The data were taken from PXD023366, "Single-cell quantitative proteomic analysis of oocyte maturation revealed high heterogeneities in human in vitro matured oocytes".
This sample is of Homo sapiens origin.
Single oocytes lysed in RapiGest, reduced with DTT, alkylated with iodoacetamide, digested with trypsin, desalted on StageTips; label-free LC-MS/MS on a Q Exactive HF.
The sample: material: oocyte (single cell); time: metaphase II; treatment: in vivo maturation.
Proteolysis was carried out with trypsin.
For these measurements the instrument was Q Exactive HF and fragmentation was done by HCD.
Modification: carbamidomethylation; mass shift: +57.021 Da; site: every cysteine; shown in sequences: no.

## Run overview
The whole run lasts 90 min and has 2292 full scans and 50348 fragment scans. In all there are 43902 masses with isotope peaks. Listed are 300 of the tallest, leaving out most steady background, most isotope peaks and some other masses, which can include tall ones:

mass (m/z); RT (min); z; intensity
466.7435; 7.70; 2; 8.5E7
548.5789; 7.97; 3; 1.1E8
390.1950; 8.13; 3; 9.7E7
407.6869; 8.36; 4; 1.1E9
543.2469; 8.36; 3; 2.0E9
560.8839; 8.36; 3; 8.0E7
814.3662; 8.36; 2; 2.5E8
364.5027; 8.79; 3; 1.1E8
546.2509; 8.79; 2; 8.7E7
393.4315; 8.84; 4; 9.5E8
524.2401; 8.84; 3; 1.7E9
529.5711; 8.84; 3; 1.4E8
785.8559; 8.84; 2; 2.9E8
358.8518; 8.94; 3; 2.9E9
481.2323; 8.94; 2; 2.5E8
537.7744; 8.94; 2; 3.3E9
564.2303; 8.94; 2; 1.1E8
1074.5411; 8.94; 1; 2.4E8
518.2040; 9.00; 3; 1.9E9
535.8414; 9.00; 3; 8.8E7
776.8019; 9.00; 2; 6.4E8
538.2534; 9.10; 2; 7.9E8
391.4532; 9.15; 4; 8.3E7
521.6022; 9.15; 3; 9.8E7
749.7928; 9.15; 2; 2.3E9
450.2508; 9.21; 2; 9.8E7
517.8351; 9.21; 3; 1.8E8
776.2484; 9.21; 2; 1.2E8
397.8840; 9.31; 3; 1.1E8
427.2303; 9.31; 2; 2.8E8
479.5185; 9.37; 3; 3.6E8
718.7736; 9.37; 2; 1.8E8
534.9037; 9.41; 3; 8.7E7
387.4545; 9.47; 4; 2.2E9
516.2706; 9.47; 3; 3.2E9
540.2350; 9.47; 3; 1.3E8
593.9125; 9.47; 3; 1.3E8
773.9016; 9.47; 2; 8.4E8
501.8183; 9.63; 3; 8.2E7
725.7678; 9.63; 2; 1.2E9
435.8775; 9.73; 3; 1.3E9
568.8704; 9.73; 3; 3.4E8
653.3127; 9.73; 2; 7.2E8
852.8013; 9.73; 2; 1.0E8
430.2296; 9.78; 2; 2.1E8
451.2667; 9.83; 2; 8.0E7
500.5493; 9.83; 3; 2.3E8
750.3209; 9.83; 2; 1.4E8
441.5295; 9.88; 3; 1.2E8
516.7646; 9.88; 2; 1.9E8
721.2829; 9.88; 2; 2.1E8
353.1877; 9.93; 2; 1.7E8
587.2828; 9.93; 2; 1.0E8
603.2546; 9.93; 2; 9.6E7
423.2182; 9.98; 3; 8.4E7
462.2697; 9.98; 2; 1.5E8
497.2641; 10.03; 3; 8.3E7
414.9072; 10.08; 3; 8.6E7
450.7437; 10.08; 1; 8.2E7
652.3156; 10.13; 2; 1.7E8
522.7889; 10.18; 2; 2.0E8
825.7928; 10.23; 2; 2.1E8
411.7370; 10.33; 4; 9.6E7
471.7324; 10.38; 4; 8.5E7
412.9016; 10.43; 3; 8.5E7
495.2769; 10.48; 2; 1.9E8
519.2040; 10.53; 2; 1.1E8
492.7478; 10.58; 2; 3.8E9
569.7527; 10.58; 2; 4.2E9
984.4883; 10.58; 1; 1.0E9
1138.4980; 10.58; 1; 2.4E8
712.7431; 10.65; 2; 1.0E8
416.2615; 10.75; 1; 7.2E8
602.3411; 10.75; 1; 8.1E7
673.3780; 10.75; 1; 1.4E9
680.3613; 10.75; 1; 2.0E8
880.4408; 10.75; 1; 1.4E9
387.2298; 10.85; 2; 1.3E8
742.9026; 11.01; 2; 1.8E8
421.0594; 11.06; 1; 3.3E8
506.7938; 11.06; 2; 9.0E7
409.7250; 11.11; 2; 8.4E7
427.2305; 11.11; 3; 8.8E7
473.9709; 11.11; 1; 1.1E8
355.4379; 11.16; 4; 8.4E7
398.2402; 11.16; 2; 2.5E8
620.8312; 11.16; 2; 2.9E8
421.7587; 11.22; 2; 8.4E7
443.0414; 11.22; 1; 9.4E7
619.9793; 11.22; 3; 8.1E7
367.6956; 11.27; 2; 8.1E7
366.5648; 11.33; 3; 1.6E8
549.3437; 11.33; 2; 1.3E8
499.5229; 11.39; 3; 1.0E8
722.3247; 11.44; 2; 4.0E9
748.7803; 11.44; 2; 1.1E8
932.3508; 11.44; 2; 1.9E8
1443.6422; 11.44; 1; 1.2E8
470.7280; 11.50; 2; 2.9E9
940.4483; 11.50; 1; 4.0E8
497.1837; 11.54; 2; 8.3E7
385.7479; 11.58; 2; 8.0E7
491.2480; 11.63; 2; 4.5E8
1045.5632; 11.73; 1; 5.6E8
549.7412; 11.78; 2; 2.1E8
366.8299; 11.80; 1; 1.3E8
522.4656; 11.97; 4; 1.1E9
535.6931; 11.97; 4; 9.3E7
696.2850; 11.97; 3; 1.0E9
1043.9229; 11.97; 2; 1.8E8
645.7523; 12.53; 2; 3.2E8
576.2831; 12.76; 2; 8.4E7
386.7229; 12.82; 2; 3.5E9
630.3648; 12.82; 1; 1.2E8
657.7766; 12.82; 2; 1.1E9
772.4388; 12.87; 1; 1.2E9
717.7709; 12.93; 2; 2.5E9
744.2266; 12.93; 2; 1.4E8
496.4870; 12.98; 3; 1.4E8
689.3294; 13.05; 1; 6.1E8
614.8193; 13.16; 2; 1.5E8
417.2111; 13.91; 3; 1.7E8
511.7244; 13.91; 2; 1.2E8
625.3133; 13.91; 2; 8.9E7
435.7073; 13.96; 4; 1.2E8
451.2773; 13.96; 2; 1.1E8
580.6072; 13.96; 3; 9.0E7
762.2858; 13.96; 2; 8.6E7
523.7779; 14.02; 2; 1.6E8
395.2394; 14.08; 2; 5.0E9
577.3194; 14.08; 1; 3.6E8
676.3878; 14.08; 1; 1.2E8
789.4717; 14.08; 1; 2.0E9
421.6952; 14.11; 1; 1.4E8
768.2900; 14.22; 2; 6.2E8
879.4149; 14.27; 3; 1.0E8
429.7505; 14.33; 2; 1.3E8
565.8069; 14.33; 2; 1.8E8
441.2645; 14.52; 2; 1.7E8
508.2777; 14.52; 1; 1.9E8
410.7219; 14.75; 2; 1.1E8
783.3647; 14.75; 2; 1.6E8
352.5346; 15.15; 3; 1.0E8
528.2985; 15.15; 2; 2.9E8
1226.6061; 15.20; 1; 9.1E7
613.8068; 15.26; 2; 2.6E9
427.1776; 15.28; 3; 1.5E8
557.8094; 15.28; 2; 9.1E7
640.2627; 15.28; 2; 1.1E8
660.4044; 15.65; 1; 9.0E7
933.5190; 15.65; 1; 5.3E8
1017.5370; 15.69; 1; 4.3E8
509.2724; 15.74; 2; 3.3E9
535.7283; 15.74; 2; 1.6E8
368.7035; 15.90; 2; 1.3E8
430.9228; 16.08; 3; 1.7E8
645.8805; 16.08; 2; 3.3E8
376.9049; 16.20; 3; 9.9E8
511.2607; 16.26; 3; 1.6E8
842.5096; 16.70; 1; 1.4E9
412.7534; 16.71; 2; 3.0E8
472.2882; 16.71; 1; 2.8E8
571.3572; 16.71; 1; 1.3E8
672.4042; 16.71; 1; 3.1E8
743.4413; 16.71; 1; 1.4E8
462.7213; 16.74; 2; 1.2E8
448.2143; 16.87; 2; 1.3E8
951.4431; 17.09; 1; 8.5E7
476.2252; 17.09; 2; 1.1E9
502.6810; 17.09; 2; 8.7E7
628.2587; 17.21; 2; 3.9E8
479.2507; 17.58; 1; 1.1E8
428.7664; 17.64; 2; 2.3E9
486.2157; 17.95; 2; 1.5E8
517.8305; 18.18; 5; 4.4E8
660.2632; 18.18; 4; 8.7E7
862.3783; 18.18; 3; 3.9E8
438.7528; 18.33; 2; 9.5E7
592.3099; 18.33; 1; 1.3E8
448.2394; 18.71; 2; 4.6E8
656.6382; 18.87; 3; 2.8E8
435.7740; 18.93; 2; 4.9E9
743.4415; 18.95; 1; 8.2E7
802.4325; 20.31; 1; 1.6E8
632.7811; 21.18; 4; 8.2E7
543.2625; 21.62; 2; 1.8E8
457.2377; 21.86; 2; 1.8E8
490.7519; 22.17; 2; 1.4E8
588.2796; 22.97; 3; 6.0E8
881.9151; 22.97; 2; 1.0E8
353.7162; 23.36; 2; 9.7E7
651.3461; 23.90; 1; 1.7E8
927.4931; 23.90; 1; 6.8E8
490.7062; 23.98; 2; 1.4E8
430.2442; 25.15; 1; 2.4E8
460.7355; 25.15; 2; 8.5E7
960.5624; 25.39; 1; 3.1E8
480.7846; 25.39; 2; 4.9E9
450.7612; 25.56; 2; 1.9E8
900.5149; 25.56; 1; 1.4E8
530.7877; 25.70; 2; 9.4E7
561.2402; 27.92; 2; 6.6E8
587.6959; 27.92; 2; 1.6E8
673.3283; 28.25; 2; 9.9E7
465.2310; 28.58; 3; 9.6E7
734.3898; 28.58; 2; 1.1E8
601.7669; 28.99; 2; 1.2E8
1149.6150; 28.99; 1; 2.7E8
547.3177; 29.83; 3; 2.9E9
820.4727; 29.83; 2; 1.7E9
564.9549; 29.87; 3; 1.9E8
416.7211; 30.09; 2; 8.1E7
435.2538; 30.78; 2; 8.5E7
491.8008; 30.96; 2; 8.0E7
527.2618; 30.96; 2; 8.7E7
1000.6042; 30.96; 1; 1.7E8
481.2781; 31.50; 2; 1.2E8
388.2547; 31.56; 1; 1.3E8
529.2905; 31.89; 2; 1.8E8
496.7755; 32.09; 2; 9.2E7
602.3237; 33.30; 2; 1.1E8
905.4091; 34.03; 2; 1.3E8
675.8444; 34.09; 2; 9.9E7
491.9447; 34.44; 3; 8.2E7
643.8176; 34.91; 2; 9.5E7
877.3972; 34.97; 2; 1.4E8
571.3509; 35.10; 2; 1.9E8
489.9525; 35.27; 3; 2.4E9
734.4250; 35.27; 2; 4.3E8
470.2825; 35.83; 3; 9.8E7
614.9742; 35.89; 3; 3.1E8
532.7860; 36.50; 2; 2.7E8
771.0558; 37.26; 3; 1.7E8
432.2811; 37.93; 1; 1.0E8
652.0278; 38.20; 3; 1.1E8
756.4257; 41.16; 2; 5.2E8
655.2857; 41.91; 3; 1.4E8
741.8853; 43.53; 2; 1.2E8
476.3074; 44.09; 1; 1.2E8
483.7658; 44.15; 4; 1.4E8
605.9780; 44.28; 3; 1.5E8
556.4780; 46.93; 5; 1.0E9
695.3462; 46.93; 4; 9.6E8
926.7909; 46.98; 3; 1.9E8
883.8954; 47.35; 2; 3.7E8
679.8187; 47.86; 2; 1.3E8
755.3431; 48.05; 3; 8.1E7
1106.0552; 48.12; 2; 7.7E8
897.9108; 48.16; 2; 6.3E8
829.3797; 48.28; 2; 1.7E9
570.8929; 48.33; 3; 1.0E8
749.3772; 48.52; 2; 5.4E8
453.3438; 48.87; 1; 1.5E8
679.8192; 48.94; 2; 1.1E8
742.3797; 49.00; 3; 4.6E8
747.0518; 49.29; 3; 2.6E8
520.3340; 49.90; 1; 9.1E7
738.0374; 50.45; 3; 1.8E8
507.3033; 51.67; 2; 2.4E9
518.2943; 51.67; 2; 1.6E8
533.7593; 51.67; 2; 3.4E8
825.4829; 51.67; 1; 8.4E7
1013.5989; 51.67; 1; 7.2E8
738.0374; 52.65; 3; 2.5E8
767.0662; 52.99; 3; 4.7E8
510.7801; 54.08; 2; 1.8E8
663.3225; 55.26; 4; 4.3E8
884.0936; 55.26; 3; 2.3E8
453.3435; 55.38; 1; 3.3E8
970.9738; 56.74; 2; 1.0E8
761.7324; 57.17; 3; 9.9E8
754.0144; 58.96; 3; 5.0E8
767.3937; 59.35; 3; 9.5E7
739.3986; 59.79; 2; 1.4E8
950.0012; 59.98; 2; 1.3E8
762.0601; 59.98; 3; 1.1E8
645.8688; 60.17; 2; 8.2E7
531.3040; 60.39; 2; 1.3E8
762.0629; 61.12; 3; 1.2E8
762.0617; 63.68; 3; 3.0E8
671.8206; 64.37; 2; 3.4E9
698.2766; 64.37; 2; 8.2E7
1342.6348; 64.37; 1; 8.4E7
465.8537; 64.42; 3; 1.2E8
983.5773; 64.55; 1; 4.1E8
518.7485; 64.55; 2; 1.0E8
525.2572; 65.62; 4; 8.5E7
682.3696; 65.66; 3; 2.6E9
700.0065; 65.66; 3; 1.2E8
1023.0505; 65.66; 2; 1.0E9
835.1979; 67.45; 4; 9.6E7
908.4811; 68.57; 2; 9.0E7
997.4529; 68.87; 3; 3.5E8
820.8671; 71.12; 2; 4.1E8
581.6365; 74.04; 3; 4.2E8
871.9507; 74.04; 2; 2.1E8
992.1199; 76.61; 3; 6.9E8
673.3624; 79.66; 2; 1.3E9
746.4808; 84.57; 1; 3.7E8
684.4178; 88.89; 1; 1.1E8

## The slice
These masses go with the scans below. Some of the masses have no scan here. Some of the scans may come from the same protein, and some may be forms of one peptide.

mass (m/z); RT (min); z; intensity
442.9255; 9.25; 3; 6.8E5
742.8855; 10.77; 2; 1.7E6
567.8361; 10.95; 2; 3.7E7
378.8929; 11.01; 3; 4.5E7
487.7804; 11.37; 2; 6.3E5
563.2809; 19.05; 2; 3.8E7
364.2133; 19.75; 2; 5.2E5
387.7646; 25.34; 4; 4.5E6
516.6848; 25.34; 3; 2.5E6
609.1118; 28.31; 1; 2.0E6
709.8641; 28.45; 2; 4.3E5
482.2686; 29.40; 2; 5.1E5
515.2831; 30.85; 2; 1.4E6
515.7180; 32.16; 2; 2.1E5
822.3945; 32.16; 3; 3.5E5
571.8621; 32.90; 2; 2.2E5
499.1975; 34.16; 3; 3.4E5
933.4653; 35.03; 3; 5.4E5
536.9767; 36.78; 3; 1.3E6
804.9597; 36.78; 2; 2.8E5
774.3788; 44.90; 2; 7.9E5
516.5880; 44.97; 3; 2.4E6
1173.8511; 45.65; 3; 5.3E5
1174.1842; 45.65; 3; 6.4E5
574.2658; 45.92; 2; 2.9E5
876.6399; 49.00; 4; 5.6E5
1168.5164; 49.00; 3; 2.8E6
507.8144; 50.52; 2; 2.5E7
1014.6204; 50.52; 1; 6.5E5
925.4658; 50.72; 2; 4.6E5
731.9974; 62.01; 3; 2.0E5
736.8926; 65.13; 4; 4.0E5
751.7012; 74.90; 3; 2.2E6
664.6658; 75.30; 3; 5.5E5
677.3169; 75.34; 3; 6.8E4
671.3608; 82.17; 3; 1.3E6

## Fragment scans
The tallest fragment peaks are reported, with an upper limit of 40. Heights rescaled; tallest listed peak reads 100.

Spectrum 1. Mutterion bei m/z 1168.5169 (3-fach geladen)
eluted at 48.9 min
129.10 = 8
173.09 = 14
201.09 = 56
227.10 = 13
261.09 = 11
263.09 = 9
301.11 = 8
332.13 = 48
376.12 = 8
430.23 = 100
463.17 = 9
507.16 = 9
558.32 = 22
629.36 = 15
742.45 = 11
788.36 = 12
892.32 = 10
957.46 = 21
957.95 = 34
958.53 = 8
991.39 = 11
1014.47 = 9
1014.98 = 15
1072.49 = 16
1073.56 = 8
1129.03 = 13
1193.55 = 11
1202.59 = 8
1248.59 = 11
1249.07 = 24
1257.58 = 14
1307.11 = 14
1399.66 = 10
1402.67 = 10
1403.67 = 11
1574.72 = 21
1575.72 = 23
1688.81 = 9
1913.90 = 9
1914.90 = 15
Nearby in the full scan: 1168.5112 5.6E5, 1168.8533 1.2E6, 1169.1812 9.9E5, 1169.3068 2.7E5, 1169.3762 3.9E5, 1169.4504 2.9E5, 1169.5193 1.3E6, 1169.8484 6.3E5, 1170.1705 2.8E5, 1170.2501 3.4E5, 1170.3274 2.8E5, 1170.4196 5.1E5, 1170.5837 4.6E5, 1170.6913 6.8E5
Best candidate: AEMMEDGQVQEIDNPELGDAEEDSELAKPGEK
How sure: 99%
Peak assignments: y1-H2O 129.10; a2 173.09; b2 201.09; internal PE 227.10; internal EM 261.09; internal MM 263.09; internal DGQ 301.11; b3 332.13; internal MED 376.12; y4 430.23; b4 463.17; internal MMED 507.16; y5 558.32; y6 629.36; y7 742.45; b8 892.32; y18++ 957.46; y18++ 13C 957.95; y9 958.53; b9 991.39; y19++ 1014.47; y19++ 13C 1014.98; y10 1073.56; y11 1202.59; y13 1402.67; y13 13C 1403.67; y15 1574.72; y15 13C 1575.72; y18 1913.90; y18 13C 1914.90

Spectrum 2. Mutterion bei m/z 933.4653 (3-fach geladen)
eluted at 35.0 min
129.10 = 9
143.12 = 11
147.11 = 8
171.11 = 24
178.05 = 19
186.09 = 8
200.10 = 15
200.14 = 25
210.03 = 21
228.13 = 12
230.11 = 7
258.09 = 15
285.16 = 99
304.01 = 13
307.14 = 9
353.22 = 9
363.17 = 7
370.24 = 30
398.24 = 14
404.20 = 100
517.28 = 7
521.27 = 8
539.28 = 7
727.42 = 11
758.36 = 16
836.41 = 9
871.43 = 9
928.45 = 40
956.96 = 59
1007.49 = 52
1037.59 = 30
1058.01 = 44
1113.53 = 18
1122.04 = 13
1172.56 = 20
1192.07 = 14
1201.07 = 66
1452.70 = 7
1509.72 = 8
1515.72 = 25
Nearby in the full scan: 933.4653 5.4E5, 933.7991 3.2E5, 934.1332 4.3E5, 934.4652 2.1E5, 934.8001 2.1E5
Best candidate: VANIGTQTTGPSGVGCCTPGRPLLPCK
How sure: 99%
Peak assignments: y1-H2O 129.10; a2 143.12; y1 147.11; b2 171.11; internal AN 186.09; internal NI-CO 200.14; internal NI 228.13; internal TQ 230.11; internal PC 258.09; b3 285.16; y2 307.14; a4 370.24; b4 398.24; y3 404.20; y4 517.28; b6-NH3 539.28; y6 727.42; y13++ 758.36; y15++ 836.41; y17++ 928.45; y18++ 956.96; y19++ 1007.49; y9 1037.59; y20++ 1058.01; y21-NH3++ 1113.53; y21++ 1122.04; y22++ 1172.56; y23-H2O++ 1192.07; y23++ 1201.07; y13 1515.72

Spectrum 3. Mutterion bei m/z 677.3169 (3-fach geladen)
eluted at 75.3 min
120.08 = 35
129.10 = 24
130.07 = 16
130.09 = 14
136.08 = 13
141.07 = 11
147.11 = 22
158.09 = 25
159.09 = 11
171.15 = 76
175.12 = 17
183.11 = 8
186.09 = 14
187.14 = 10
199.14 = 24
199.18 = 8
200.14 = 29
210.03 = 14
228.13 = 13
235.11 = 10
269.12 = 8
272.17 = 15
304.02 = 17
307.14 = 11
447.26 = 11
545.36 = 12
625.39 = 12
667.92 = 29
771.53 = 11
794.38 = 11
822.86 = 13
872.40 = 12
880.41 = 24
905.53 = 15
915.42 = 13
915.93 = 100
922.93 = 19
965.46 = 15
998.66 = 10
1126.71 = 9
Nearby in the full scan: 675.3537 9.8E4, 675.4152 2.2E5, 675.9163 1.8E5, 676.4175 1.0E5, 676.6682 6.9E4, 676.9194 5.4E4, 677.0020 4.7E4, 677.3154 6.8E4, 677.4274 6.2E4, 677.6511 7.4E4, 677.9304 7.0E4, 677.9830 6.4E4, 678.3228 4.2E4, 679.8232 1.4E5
Best candidate: NATVNILEEMNLTELCK plus a potassium ion in place of a proton (+37.956 Da), site not determined
How sure: 40%
Peak assignments: y1-H2O 129.10; y1-NH3 130.09; y1 147.11; a2 158.09; b2 186.09; b3-H2O 269.12; y2 307.14; y13++ 822.86; y14++ 872.40; y15++ 922.93

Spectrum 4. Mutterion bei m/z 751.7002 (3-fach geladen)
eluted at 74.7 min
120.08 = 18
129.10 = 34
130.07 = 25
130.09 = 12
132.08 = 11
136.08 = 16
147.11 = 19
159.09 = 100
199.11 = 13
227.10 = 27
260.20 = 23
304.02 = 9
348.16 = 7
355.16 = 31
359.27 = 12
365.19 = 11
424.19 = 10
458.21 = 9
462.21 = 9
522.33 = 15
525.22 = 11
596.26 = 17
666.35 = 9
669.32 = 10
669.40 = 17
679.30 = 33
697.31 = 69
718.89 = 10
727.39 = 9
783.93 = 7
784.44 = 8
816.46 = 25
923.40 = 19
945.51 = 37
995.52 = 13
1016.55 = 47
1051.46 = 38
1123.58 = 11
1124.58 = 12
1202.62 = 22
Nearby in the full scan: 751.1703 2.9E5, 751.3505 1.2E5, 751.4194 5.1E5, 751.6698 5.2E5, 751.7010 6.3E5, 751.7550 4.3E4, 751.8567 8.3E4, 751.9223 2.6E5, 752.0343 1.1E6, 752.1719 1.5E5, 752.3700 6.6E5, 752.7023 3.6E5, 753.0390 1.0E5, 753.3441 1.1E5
Best candidate: LGGHCATPEQWAEFFYVLK
How sure: 99%
Peak assignments: F immonium 120.08; y1-H2O 129.10; y1-NH3 130.09; Y immonium 136.08; y1 147.11; W immonium 159.09; internal TP 199.11; internal PE 227.10; y2 260.20; internal AEF 348.16; internal PEQ 355.16; y3 359.27; b4 365.19; internal EFF 424.19; internal FFY 458.21; b9++ 462.21; y4 522.33; b5 525.22; b6 596.26; a7 669.32; y5 669.40; b7-H2O 679.30; b7 697.31; y6 816.46; b9 923.40; y7 945.51; y8 1016.55; b10 1051.46; y9 1202.62

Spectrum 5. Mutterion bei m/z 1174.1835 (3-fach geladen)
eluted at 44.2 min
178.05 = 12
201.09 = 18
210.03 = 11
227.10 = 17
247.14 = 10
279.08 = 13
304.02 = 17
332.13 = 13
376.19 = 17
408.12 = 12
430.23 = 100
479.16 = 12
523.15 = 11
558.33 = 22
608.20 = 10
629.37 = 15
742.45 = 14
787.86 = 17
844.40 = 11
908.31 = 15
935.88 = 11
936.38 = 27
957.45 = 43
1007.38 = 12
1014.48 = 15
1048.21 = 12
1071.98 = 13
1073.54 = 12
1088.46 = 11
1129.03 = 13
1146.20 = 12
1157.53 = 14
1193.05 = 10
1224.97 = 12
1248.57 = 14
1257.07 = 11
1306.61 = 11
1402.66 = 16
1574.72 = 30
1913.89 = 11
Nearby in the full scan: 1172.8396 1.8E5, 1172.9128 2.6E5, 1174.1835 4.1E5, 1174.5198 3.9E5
Best candidate: AEMM(ox)EDGQVQEIDNPELGDAEEDSELAKPGEK as its M+1 isotope
How sure: 95%
Peak assignments: b2 201.09; internal PE 227.10; internal MM(ox) 279.08; b3 332.13; internal EMM(ox) 408.12; y4 430.23; b4 479.16; internal MM(ox)ED 523.15; y5 558.33; b5 608.20; y6 629.37; y7 742.45; y15++ 787.86; y16++ 844.40; b8 908.31; y18++ 957.45; b9 1007.38; y19++ 1014.48; y20++ 1071.98; y10 1073.54; y22++ 1193.05; y23-NH3++ 1248.57; y23++ 1257.07; y24++ 1306.61; y13 1402.66; y15 1574.72; y18 1913.89

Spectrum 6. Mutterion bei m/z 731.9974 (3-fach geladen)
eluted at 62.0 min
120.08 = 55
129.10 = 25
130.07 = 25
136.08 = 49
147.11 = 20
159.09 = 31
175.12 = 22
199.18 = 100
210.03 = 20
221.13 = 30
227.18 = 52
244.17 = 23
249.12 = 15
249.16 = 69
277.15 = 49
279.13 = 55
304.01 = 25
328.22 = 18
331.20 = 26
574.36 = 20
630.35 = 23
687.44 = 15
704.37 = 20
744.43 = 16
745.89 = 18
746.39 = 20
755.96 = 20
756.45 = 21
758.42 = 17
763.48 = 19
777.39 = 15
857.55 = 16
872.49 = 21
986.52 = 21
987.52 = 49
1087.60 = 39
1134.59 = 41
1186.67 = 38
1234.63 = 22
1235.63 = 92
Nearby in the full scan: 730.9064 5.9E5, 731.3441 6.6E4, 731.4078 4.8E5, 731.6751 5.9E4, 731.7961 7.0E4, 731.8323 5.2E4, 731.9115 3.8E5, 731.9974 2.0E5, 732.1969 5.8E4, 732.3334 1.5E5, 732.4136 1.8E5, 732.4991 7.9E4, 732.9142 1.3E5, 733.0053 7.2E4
Best candidate: no peptide assigned

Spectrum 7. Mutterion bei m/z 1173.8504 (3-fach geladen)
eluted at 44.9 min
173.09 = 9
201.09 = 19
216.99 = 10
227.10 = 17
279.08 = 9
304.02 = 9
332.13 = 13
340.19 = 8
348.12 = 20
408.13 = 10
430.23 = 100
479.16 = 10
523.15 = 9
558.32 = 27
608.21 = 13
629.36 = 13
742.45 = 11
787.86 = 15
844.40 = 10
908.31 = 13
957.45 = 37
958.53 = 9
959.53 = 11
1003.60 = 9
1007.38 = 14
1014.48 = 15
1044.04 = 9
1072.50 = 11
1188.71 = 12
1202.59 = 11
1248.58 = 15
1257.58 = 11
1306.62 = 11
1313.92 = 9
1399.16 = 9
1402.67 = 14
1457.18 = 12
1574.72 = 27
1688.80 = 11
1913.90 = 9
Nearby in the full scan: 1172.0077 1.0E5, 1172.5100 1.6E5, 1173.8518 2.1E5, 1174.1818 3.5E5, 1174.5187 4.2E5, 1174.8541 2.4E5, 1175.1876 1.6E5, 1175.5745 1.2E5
Against scan 1, the neutral mass is about 16.00 Da heavier. Shared peaks include scan 1's y7, y9, y11, y13, y15, y18, y18++ and y19++. Moved by the same mass: scan 1's b3 to 348.12, b4 to 479.16, b8 to 908.31, b9 to 1007.38.
Best candidate: AEM(ox)MEDGQVQEIDNPELGDAEEDSELAKPGEK
How sure: 55%
Alternatives: AEMM(ox)EDGQVQEIDNPELGDAEEDSELAKPGEK - 45%
These differ only in where the modification sits.
Peak assignments for the leading candidate: a2 173.09; b2 201.09; internal PE 227.10; internal M(ox)M 279.08; internal PEL 340.19; b3 348.12; internal EM(ox)M 408.13; y4 430.23; b4 479.16; internal M(ox)MED 523.15; y5 558.32; b5 608.21; y6 629.36; y7 742.45; y15++ 787.86; y16++ 844.40; b8 908.31; y18++ 957.45; y9 958.53; y9 13C 959.53; b9 1007.38; y19++ 1014.48; y11 1202.59; y23-NH3++ 1248.58; y24++ 1306.62; y26++ 1399.16; y13 1402.67; y15 1574.72; y18 1913.90

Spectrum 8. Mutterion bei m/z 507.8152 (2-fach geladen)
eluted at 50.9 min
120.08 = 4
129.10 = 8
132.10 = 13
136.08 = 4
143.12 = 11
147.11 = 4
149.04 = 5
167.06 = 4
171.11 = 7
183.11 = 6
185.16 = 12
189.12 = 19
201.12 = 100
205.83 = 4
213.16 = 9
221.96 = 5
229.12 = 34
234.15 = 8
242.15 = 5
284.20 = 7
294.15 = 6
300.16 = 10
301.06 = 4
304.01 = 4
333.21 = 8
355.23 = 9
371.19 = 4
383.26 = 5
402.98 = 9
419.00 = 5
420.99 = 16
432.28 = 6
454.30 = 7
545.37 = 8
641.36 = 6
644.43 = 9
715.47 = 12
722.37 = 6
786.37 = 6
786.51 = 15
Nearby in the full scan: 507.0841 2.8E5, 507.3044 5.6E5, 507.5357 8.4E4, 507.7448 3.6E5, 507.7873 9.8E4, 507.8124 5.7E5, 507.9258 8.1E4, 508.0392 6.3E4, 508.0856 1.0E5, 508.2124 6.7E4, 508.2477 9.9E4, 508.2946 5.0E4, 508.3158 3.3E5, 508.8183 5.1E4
Best candidate: DLAAVLVVSK
How sure: 99%
Peak assignments: y1-H2O 129.10; internal AV-CO 143.12; y1 147.11; internal AV 171.11; internal VL-CO 185.16; a2 201.12; internal VL 213.16; b2 229.12; y2 234.15; internal AAV 242.15; internal AVL 284.20; b3 300.16; y3 333.21; internal LAAV 355.23; b4 371.19; internal AVLV 383.26; y4 432.28; y5 545.37; y6 644.43; y7 715.47; y8 786.51

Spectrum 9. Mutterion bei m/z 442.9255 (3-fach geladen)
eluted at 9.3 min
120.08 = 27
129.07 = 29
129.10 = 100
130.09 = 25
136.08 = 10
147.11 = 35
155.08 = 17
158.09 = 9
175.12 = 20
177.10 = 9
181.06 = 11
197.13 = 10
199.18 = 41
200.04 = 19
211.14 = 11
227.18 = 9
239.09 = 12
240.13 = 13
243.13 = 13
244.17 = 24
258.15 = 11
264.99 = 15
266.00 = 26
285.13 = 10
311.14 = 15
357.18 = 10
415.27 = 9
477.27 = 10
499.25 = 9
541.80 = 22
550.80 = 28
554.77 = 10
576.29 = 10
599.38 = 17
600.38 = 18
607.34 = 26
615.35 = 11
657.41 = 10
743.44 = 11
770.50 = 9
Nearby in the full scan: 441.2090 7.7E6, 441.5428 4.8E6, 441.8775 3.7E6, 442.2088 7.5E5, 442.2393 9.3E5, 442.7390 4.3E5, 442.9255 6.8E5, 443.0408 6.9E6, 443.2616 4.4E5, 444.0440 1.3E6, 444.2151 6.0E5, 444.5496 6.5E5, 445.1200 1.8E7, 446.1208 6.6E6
Best candidate: LLEEVKEKNPK
How sure: 99%
Peak assignments: y1-H2O 129.10; y1-NH3 130.09; y1 147.11; a2 199.18; b2 227.18; y2 244.17; y8-H2O++ 477.27; y9-H2O++ 541.80; y9++ 550.80; y10++ 607.34; y5 615.35; y6 743.44

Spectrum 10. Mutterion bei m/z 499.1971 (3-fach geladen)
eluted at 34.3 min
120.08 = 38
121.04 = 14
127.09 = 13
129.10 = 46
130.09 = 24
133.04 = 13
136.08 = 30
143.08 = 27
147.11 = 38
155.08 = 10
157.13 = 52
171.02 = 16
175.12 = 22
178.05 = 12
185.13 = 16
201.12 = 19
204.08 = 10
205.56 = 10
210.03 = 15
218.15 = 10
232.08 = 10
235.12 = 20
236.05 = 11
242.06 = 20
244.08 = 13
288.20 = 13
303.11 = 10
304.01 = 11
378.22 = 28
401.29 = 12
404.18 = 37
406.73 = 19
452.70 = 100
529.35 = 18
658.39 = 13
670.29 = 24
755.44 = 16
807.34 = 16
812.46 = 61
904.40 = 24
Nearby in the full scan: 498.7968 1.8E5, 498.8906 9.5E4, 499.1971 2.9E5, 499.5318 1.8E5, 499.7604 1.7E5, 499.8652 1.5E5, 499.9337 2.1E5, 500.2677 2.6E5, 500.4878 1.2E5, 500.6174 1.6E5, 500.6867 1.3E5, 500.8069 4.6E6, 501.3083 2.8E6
Best candidate: no peptide assigned

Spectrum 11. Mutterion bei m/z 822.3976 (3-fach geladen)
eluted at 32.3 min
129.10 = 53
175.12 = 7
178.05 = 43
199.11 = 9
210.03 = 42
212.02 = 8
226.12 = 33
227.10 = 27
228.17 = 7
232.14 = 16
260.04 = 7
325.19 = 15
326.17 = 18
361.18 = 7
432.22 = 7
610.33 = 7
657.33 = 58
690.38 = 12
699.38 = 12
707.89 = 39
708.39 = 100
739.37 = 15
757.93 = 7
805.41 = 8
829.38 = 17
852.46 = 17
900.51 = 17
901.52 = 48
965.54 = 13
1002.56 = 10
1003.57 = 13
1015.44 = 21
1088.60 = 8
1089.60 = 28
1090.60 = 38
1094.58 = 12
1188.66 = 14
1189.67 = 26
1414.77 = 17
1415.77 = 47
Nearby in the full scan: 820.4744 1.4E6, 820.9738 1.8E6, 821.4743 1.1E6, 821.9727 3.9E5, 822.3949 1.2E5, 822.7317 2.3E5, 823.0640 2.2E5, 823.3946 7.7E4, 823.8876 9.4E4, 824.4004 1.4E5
Best candidate: LRDPQELLEGGNQGEGDPQAEGR
How sure: 99%
Peak assignments: y1 175.12; y2 232.14; y3 361.18; y4 432.22; b5 610.33; y6 657.33; b6 739.37; y8 829.38; b7 852.46; b8 965.54; y10 1015.44; b9 1094.58

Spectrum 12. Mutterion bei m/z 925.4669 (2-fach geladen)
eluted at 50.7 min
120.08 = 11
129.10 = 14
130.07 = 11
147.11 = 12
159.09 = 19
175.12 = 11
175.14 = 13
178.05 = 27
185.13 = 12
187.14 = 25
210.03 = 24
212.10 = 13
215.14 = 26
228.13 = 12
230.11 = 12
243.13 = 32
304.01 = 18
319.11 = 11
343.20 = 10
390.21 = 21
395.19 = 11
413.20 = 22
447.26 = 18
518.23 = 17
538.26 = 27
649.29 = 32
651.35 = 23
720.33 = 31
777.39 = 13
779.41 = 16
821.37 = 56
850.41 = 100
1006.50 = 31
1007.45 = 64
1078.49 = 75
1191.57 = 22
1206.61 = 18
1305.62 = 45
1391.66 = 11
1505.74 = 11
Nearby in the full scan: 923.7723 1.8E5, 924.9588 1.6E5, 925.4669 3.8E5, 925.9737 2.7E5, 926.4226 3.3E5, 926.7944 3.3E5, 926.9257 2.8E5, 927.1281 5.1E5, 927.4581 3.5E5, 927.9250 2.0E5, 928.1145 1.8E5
Best candidate: TIQTAESLGVPYEQWK
How sure: 90%
Peak assignments: y1-H2O 129.10; y1 147.11; W immonium 159.09; a2 187.14; b2 215.14; b3 343.20; internal PYEQ 518.23; y6 850.41; y8 1006.50; y10 1206.61

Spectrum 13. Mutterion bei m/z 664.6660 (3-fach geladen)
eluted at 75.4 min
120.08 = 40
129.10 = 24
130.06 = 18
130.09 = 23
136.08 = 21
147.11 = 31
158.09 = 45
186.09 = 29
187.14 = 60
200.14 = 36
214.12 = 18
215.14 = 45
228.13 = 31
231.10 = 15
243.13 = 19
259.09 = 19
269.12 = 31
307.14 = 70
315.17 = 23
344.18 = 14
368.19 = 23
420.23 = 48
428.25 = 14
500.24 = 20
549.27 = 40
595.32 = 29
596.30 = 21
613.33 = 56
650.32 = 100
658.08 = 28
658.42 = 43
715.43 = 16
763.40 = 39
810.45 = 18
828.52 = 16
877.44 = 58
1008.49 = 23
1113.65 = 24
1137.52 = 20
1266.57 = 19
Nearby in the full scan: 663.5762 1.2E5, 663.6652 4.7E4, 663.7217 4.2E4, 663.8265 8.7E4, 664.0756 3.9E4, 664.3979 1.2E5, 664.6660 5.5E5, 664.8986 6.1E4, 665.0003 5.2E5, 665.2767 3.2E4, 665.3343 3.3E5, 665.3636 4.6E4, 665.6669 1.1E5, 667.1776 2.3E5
Best candidate: NATVNILEEMNLTELCK
How sure: 99%
Peak assignments: y1-H2O 129.10; y1-NH3 130.09; y1 147.11; a2 158.09; b2 186.09; internal LT-CO 187.14; internal NI-CO 200.14; internal VN 214.12; internal LT 215.14; internal NI 228.13; internal TE 231.10; internal LE 243.13; internal EE 259.09; b3-H2O 269.12; y2 307.14; internal TVN 315.17; internal LTE 344.18; b4-H2O 368.19; y3 420.23; internal TVNI 428.25; b5 500.24; y4 549.27; b6-H2O 595.32; b6-NH3 596.30; b6 613.33; y5 650.32; y6 763.40; y7 877.44; y8 1008.49; y9 1137.52; y10 1266.57

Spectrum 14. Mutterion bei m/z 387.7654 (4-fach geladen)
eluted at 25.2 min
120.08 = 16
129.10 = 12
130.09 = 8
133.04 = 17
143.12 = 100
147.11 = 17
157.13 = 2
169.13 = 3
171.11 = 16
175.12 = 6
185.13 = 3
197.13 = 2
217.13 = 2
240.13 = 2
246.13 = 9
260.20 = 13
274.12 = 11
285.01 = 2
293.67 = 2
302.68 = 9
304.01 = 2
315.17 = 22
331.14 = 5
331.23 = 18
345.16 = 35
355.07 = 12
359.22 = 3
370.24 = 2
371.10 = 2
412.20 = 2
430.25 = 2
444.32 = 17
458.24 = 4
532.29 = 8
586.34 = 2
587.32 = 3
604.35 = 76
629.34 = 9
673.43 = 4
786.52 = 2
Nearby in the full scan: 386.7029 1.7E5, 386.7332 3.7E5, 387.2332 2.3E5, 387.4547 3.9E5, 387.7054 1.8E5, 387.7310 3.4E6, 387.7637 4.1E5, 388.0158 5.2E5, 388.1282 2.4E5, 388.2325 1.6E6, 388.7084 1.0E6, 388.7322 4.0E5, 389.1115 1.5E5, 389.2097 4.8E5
Best candidate: KKPVPVLLGSLLKR
How sure: 90%
Peak assignments: b2++ 129.10; y1 175.12; y6 673.43; y7 786.52

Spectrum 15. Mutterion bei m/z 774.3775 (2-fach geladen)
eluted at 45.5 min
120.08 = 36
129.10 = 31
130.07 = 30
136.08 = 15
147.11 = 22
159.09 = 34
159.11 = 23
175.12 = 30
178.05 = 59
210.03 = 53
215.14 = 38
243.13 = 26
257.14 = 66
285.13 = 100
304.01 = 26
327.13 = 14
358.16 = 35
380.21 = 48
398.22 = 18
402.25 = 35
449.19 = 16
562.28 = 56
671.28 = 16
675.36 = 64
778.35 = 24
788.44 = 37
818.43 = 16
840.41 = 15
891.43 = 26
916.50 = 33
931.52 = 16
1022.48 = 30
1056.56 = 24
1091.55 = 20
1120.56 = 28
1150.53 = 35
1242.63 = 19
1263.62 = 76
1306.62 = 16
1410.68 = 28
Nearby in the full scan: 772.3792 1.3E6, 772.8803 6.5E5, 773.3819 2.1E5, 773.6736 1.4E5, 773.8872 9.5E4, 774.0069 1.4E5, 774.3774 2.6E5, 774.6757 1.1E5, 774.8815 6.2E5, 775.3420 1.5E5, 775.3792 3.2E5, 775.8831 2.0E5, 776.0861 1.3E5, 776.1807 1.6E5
Best candidate: HFLQMLSLENCR
How sure: 99%
Peak assignments: F immonium 120.08; y1 175.12; internal LE-CO 215.14; internal LE 243.13; a2 257.14; b2 285.13; b3-H2O 380.21; b3 398.22; y3 449.19; y6 778.35; b7-NH3 840.41; y7 891.43; y8 1022.48; y9 1150.53; y10 1263.62; y11 1410.68

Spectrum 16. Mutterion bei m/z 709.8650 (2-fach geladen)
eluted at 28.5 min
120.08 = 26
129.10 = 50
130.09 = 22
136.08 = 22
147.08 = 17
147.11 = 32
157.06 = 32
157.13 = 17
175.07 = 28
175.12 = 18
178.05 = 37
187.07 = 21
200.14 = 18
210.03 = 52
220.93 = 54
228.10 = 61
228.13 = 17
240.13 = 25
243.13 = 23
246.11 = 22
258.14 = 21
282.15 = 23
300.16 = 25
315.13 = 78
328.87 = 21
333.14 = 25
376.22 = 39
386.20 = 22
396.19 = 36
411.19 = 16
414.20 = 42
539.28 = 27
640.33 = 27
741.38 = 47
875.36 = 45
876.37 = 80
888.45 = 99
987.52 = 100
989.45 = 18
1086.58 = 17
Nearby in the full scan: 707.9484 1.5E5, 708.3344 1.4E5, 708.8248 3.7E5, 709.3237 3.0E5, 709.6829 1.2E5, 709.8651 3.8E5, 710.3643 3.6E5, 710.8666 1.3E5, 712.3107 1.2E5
Best candidate: SSASVVFTTYTQK
How sure: 99%
Peak assignments: F immonium 120.08; y1-H2O 129.10; y1-NH3 130.09; Y immonium 136.08; a2 147.08; y1 147.11; b2-H2O 157.06; b2 175.07; b3-H2O 228.10; b3 246.11; y2-NH3 258.14; b4-H2O 315.13; b4 333.14; y3 376.22; b5-H2O 414.20; y4 539.28; y5 640.33; y6 741.38; y7 888.45; y8 987.52; y9 1086.58

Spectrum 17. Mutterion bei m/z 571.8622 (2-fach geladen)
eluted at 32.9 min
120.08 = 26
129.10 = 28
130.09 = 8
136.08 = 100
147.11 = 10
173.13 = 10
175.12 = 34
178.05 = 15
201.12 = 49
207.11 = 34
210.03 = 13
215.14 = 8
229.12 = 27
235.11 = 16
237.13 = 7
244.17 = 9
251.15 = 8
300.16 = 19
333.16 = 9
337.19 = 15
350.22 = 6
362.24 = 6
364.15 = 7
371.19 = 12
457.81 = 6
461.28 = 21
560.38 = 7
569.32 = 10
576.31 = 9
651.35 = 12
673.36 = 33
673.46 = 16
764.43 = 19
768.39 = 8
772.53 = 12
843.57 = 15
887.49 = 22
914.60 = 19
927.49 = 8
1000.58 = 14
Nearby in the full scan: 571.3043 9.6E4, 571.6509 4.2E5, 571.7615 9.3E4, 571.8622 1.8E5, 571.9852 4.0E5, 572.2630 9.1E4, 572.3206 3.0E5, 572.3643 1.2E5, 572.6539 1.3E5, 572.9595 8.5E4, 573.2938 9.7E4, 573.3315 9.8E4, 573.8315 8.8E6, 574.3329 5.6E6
Compared with scan 8, the neutral mass is about 128.09 Da heavier. Shared peaks include scan 8's b2, b3, b4 and y1. Shifted by that mass: scan 8's y2 to 362.24 (y3 here), y4 to 560.38 (y5 here), y5 to 673.46 (y6 here), y6 to 772.53 (y7 here), y7 to 843.57 (y8 here).
Best candidate: DLAAVLVVSKK
How sure: 99%
Peak assignments: y1-H2O 129.10; y1-NH3 130.09; y1 147.11; a2 201.12; b2 229.12; b3 300.16; y3 362.24; b4 371.19; y9++ 457.81; y5 560.38; y6 673.46; y7 772.53; y8 843.57; y9 914.60

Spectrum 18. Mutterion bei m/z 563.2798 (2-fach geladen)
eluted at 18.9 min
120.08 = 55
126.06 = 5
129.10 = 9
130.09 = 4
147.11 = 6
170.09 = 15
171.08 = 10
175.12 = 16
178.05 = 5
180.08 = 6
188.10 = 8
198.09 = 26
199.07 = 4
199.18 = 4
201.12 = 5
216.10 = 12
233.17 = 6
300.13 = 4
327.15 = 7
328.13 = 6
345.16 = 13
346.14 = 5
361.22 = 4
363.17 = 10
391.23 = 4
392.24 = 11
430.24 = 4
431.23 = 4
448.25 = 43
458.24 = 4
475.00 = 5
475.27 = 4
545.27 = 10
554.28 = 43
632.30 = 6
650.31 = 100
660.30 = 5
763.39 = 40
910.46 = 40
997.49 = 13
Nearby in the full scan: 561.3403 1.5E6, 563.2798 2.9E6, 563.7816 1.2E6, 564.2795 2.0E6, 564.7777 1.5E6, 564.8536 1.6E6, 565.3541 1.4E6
Best candidate: QSFLSDSSVR
How sure: 99%
Peak assignments: F immonium 120.08; y1 175.12; a2 188.10; b2-H2O 198.09; b2-NH3 199.07; internal LS 201.12; b2 216.10; b3-H2O 345.16; b3-NH3 346.14; y3 361.22; b3 363.17; y4-H2O 430.24; y4-NH3 431.23; y4 448.25; b4-H2O 458.24; b5-H2O 545.27; precursor-H2O++ 554.28; y6-H2O 632.30; y6 650.31; b6-H2O 660.30; y7 763.39; y8 910.46; y9 997.49

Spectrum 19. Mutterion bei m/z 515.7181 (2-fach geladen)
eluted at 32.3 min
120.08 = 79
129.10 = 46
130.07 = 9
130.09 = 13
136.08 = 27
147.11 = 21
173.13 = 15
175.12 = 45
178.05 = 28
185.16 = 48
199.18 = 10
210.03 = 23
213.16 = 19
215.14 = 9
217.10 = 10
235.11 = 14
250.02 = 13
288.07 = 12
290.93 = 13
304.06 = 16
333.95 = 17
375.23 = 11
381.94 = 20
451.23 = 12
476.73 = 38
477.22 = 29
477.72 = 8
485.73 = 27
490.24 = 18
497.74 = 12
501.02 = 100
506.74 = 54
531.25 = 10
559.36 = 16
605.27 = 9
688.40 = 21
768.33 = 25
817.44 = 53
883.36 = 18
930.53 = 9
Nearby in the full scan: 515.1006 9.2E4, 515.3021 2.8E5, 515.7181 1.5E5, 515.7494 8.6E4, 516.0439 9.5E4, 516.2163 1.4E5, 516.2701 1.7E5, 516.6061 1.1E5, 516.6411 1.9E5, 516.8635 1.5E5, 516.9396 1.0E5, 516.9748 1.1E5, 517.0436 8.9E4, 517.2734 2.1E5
Best candidate: FDYDWER
How sure: 99%
Peak assignments: F immonium 120.08; Y immonium 136.08; y1 175.12; a2 235.11; y3 490.24; y4 605.27; y5 768.33; y6 883.36
Likely also present: VLEEALLSR, charge 2, m/z 515.30; its peaks: b2 213.16; y3 375.23; y5 559.36; y6 688.40; y7 817.44; y8 930.53

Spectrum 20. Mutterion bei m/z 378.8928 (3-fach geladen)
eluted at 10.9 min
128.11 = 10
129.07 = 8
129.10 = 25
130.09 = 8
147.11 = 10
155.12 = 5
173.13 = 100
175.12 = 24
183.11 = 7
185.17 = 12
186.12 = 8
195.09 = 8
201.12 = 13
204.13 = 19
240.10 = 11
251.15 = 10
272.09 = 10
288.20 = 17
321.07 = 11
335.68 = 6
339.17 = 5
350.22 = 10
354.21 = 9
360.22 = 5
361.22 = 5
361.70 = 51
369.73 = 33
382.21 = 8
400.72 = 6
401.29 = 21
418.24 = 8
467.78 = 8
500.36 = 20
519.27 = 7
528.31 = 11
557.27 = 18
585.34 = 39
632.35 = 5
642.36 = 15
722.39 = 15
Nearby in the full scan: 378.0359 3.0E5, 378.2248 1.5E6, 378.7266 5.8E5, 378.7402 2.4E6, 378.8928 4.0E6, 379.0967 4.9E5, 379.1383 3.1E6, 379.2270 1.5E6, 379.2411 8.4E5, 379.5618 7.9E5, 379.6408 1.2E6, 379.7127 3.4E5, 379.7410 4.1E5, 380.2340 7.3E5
Best candidate: TVVLHGPAGVGK
How sure: 99%
Peak assignments: internal AG 129.07; y1-H2O 129.10; y1-NH3 130.09; y1 147.11; a2 173.13; b2-H2O 183.11; y2-H2O 186.12; internal HG 195.09; b2 201.12; y2 204.13; internal LH 251.15; internal VLH 350.22; y4 360.22; y8++ 361.70; internal PAGVG 382.21; y9++ 418.24; y10++ 467.78; y6 528.31; y7 585.34; y8 722.39

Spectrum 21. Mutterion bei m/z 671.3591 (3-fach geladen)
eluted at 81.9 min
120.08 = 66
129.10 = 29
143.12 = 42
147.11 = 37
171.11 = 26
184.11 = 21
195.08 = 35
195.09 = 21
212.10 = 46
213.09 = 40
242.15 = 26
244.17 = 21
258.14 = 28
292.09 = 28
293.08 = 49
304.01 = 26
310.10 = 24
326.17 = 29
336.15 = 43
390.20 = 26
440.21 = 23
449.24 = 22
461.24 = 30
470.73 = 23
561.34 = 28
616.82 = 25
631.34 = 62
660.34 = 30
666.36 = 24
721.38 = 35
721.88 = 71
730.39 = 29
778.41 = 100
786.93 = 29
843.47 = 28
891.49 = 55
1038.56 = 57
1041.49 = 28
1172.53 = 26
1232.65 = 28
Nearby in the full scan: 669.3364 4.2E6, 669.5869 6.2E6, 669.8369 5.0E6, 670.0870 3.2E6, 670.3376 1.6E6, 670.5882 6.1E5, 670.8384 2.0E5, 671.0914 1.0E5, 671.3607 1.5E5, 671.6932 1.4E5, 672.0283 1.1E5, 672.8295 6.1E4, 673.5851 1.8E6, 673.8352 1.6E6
Best candidate: NPDLIQVGHFLFGLANEK
How sure: 99%
Peak assignments: F immonium 120.08; y1-H2O 129.10; internal GL-CO 143.12; y1 147.11; internal GL 171.11; a2 184.11; b2-NH3 195.08; internal GH 195.09; b2 212.10; internal PD 213.09; internal IQ 242.15; y2-H2O 258.14; b3-NH3 310.10; internal PDL 326.17; y3 390.20; b4 440.21; y4 461.24; y11++ 616.82; y6 631.34; y12++ 666.36; y13-H2O++ 721.38; y13-NH3++ 721.88; y13++ 730.39; y7 778.41; y14++ 786.93; y15++ 843.47; y8 891.49; y9 1038.56; y11 1232.65

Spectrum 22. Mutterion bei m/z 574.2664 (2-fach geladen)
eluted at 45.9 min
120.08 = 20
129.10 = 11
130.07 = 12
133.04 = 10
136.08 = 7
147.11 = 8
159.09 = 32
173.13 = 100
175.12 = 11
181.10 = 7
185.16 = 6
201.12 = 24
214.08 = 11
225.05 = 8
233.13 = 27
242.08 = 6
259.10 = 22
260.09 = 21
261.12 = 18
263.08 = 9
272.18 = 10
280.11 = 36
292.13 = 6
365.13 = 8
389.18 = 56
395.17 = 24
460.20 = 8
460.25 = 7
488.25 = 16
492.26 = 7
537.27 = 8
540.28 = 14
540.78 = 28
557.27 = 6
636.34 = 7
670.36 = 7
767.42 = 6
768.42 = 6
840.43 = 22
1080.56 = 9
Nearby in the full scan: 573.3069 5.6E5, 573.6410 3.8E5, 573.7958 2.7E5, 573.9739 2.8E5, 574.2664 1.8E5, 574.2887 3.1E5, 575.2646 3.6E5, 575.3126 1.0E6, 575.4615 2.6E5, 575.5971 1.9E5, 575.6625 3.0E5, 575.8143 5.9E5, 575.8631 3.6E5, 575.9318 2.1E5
Best candidate: CFGFVNFEK
How sure: 99%
Peak assignments: F immonium 120.08; y1-H2O 129.10; a1 133.04; y1 147.11; a2 280.11; b3 365.13; y4 537.27; y5 636.34; y7 840.43

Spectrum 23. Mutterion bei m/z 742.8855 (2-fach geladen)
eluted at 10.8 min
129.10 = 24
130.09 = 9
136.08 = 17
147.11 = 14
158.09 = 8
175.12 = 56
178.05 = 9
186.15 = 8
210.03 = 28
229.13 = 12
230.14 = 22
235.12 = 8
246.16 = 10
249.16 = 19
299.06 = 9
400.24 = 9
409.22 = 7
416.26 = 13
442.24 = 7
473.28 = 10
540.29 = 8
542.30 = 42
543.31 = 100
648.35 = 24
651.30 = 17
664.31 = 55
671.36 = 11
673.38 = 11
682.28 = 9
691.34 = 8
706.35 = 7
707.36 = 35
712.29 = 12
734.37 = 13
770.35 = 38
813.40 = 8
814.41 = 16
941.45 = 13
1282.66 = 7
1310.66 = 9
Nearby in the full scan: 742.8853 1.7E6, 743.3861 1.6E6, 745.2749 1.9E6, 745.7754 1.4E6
Best candidate: KGKEWQGVYYAR
How sure: 90%
Peak assignments: Y immonium 136.08; y1-NH3 158.09; y1 175.12; y2-NH3 229.13; y2 246.16; y3 409.22; precursor-NH3++ 734.37; a11 1282.66; b11 1310.66

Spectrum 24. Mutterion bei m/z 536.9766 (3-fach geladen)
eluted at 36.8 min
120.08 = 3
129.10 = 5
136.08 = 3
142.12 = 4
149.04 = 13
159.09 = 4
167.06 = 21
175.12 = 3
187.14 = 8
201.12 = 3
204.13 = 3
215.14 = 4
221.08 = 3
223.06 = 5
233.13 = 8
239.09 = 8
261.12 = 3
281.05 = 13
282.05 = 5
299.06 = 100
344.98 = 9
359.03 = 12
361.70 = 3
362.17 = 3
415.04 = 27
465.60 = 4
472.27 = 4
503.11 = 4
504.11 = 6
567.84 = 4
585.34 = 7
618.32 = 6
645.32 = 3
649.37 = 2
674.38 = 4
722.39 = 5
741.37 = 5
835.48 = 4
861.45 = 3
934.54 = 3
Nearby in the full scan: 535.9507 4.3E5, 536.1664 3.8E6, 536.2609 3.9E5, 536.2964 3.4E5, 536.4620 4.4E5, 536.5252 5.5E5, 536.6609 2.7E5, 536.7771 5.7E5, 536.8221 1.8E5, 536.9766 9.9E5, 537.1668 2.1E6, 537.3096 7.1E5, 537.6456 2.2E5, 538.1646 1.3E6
Against scan 20, the neutral mass is about 474.25 Da heavier. The peaks in common include that scan's y2, y7, y8 and y8++.
Best candidate: LTPYTVVLHGPAGVGK
How sure: 90%
Peak assignments: y1-H2O 129.10; Y immonium 136.08; a2 187.14; y2 204.13; b2 215.14; y8++ 361.70; y14+++ 465.60; y12++ 567.84; y7 585.34; y13++ 649.37; y8 722.39; y9 835.48; y10 934.54
Likely also present: ARPFPDGLAEDIDKGEVSAR, charge 4, m/z 536.53; its peaks: y1 175.12; b4 472.27; y6 618.32; b7 741.37; y8 861.45

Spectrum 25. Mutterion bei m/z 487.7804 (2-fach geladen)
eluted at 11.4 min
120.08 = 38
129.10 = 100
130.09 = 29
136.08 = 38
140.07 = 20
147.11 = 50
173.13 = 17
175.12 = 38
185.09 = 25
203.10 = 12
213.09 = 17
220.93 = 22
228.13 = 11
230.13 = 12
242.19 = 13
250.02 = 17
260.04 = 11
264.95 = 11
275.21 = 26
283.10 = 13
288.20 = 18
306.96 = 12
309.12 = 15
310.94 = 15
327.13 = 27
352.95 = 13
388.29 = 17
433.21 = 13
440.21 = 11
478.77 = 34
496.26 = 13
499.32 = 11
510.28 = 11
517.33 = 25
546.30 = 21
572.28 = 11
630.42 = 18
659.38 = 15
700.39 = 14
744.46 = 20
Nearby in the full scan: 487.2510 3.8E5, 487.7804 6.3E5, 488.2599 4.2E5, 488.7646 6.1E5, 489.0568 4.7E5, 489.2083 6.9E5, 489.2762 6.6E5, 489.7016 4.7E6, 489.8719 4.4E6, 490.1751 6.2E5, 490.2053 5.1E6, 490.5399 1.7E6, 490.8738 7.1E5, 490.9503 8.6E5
Best candidate: ETNLEIKK
How sure: 99%
Peak assignments: y1-H2O 129.10; y1-NH3 130.09; y1 147.11; a2 203.10; b2-H2O 213.09; y2 275.21; b3-H2O 327.13; y3 388.29; precursor-H2O++ 478.77; y4-H2O 499.32; y4 517.33; y5 630.42; y6 744.46

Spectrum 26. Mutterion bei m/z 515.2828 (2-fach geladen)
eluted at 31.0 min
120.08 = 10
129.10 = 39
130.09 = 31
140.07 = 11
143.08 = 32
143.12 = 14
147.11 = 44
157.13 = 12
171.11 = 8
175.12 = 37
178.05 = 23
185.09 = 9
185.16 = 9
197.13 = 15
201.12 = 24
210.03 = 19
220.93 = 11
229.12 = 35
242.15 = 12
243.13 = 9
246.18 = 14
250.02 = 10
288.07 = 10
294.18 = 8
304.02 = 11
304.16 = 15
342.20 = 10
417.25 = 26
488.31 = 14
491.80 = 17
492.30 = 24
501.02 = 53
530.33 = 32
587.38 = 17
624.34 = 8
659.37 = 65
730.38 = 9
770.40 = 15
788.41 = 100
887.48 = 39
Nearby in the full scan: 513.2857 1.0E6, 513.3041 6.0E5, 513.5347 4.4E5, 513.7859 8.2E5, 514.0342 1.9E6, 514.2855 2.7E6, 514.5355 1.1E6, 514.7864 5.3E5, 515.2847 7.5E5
Best candidate: AAVEELLER
How sure: 99%
Peak assignments: b2 143.08; internal AV-CO 143.12; internal AV 171.11; y1 175.12; internal VE-CO 201.12; internal VE 229.12; b3 242.15; internal EL 243.13; y2 304.16; y3 417.25; y4 530.33; y5 659.37; y6-H2O 770.40; y6 788.41; y7 887.48

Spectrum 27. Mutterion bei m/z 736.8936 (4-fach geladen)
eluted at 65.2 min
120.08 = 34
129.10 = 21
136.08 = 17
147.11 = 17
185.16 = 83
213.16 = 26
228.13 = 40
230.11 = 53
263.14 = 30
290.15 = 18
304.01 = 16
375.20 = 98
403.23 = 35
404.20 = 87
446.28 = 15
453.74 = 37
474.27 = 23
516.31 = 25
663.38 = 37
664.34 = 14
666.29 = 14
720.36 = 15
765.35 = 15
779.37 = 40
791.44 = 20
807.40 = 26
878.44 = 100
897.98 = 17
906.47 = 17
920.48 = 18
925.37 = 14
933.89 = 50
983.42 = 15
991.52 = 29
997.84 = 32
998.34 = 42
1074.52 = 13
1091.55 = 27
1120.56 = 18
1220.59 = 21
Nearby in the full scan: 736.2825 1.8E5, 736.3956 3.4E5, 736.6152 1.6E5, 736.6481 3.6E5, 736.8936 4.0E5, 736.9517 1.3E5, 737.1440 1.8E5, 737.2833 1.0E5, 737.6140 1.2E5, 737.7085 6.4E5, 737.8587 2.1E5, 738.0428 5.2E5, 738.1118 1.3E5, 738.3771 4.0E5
Best candidate: no peptide assigned

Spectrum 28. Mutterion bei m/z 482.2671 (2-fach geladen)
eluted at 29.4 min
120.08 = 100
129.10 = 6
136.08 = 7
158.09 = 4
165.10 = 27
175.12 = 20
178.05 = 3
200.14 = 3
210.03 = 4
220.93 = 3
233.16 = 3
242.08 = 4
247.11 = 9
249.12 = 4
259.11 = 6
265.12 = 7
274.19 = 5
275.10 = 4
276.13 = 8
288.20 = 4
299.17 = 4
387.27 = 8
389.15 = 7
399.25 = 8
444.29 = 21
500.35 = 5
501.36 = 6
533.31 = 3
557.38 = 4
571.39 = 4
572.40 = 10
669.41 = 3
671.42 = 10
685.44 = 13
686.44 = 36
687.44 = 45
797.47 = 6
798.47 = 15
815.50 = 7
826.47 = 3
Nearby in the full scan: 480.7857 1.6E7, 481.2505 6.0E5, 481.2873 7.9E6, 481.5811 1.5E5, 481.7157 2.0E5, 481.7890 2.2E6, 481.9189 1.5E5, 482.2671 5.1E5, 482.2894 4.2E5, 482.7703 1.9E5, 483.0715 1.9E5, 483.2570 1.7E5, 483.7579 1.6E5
Best candidate: EYNIGVLR
How sure: 99%
Peak assignments: Y immonium 136.08; y1-NH3 158.09; y1 175.12; a2 265.12; b2-H2O 275.10; y2 288.20; y3 387.27; b3-H2O 389.15; y4 444.29; y5 557.38; y6 671.42

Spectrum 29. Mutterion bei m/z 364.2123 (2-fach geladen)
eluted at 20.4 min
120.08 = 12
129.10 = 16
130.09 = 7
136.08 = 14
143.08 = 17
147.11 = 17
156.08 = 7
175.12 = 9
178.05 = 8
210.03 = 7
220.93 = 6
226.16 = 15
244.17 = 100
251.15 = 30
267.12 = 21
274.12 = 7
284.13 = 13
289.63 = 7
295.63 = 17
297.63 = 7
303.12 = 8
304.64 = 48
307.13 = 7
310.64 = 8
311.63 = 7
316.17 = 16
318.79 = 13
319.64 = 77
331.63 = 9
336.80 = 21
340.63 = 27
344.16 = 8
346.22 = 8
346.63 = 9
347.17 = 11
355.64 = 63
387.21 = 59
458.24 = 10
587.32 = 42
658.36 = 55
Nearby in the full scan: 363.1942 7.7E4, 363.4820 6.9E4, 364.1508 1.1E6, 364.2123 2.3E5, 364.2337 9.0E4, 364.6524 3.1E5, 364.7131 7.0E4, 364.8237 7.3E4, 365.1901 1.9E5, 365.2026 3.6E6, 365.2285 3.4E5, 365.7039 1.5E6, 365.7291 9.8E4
Best candidate: AAMIPPK
How sure: 95%
Peak assignments: y1-H2O 129.10; y1-NH3 130.09; b2 143.08; y1 147.11; y2-H2O 226.16; y2 244.17; b3 274.12; internal AMI 316.17; b4 387.21

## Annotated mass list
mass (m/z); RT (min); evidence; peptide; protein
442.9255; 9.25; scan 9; LLEEVKEKNPK; NLRP7
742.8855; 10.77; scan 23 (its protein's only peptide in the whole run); KGKEWQGVYYAR; PDE8B (rests on one peptide)
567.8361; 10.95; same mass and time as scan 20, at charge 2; TVVLHGPAGVGK; NLRP7
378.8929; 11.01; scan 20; TVVLHGPAGVGK; NLRP7
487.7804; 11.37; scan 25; ETNLEIKK; NLRP7
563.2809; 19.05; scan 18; QSFLSDSSVR; NLRP7
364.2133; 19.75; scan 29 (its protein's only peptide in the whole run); AAMIPPK; PEAK1 (rests on one peptide)
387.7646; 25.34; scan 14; KKPVPVLLGSLLKR; NLRP7
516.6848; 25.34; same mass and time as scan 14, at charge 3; KKPVPVLLGSLLKR; NLRP7
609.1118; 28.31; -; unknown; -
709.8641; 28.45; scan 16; SSASVVFTTYTQK; GET4
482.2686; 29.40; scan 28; EYNIGVLR; USP9X (or a close relative)
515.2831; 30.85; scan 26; AAVEELLER; TBCC
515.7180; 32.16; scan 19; FDYDWER; USP9X (or a close relative)
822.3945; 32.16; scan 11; LRDPQELLEGGNQGEGDPQAEGR; PPM1F
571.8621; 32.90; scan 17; DLAAVLVVSKK; NLRP7
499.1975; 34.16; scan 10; unknown; -
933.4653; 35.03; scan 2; VANIGTQTTGPSGVGCCTPGRPLLPCK; PABPC1L
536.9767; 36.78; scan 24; LTPYTVVLHGPAGVGK; NLRP7
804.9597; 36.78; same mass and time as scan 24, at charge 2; LTPYTVVLHGPAGVGK; NLRP7
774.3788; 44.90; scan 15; HFLQMLSLENCR; NLRP7
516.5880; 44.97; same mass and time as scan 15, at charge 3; HFLQMLSLENCR; NLRP7
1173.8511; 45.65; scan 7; AEM(ox)MEDGQVQEIDNPELGDAEEDSELAKPGEK (site uncertain); NLRP7
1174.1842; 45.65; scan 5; AEMM(ox)EDGQVQEIDNPELGDAEEDSELAKPGEK as its M+1 isotope; NLRP7
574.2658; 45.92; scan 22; CFGFVNFEK; PABPC1L
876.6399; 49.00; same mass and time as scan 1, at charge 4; AEMMEDGQVQEIDNPELGDAEEDSELAKPGEK; NLRP7
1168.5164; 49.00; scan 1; AEMMEDGQVQEIDNPELGDAEEDSELAKPGEK; NLRP7
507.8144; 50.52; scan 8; DLAAVLVVSK; NLRP7
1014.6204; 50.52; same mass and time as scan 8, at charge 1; DLAAVLVVSK; NLRP7
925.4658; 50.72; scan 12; TIQTAESLGVPYEQWK; PFKFB2
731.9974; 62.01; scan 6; unknown; -
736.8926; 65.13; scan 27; unknown; -
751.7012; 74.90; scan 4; LGGHCATPEQWAEFFYVLK; NLRP7
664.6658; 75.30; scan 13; NATVNILEEMNLTELCK; NLRP7
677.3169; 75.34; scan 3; NATVNILEEMNLTELCK with a potassium ion in place of a proton (+37.956 Da) (unlocalised) (only a guess); NLRP7, if the peptide is right
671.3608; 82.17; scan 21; NPDLIQVGHFLFGLANEK; NLRP7

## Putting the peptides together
- Scans 1, 4, 5, 7, 8, 9, 13, 14, 15, 17, 18, 20, 21, 24 and 25: 13 peptides of NACHT, LRR and PYD domains-containing protein 7 (NLRP7, Q8WX94). These scans cover residues 69-85, 89-120, 169-184, 276-289, 512-529, 684-693, 768-786, 818-829, 837-847 and 942-960 of its 980 residues. Scan 3 may belong here too.
- Scans 2 and 22: 2 peptides of Polyadenylate-binding protein 1-like (PABPC1L, Q4VXU2). These scans cover residues 232-240 and 486-512 of its 619 residues.
- Scans 19 and 28: 2 peptides of Ubiquitin carboxyl-terminal hydrolase 9X (USP9X, Q93008). These scans cover residues 1638-1645 and 1800-1806 of its 2554 residues. Each could also come from a close relative.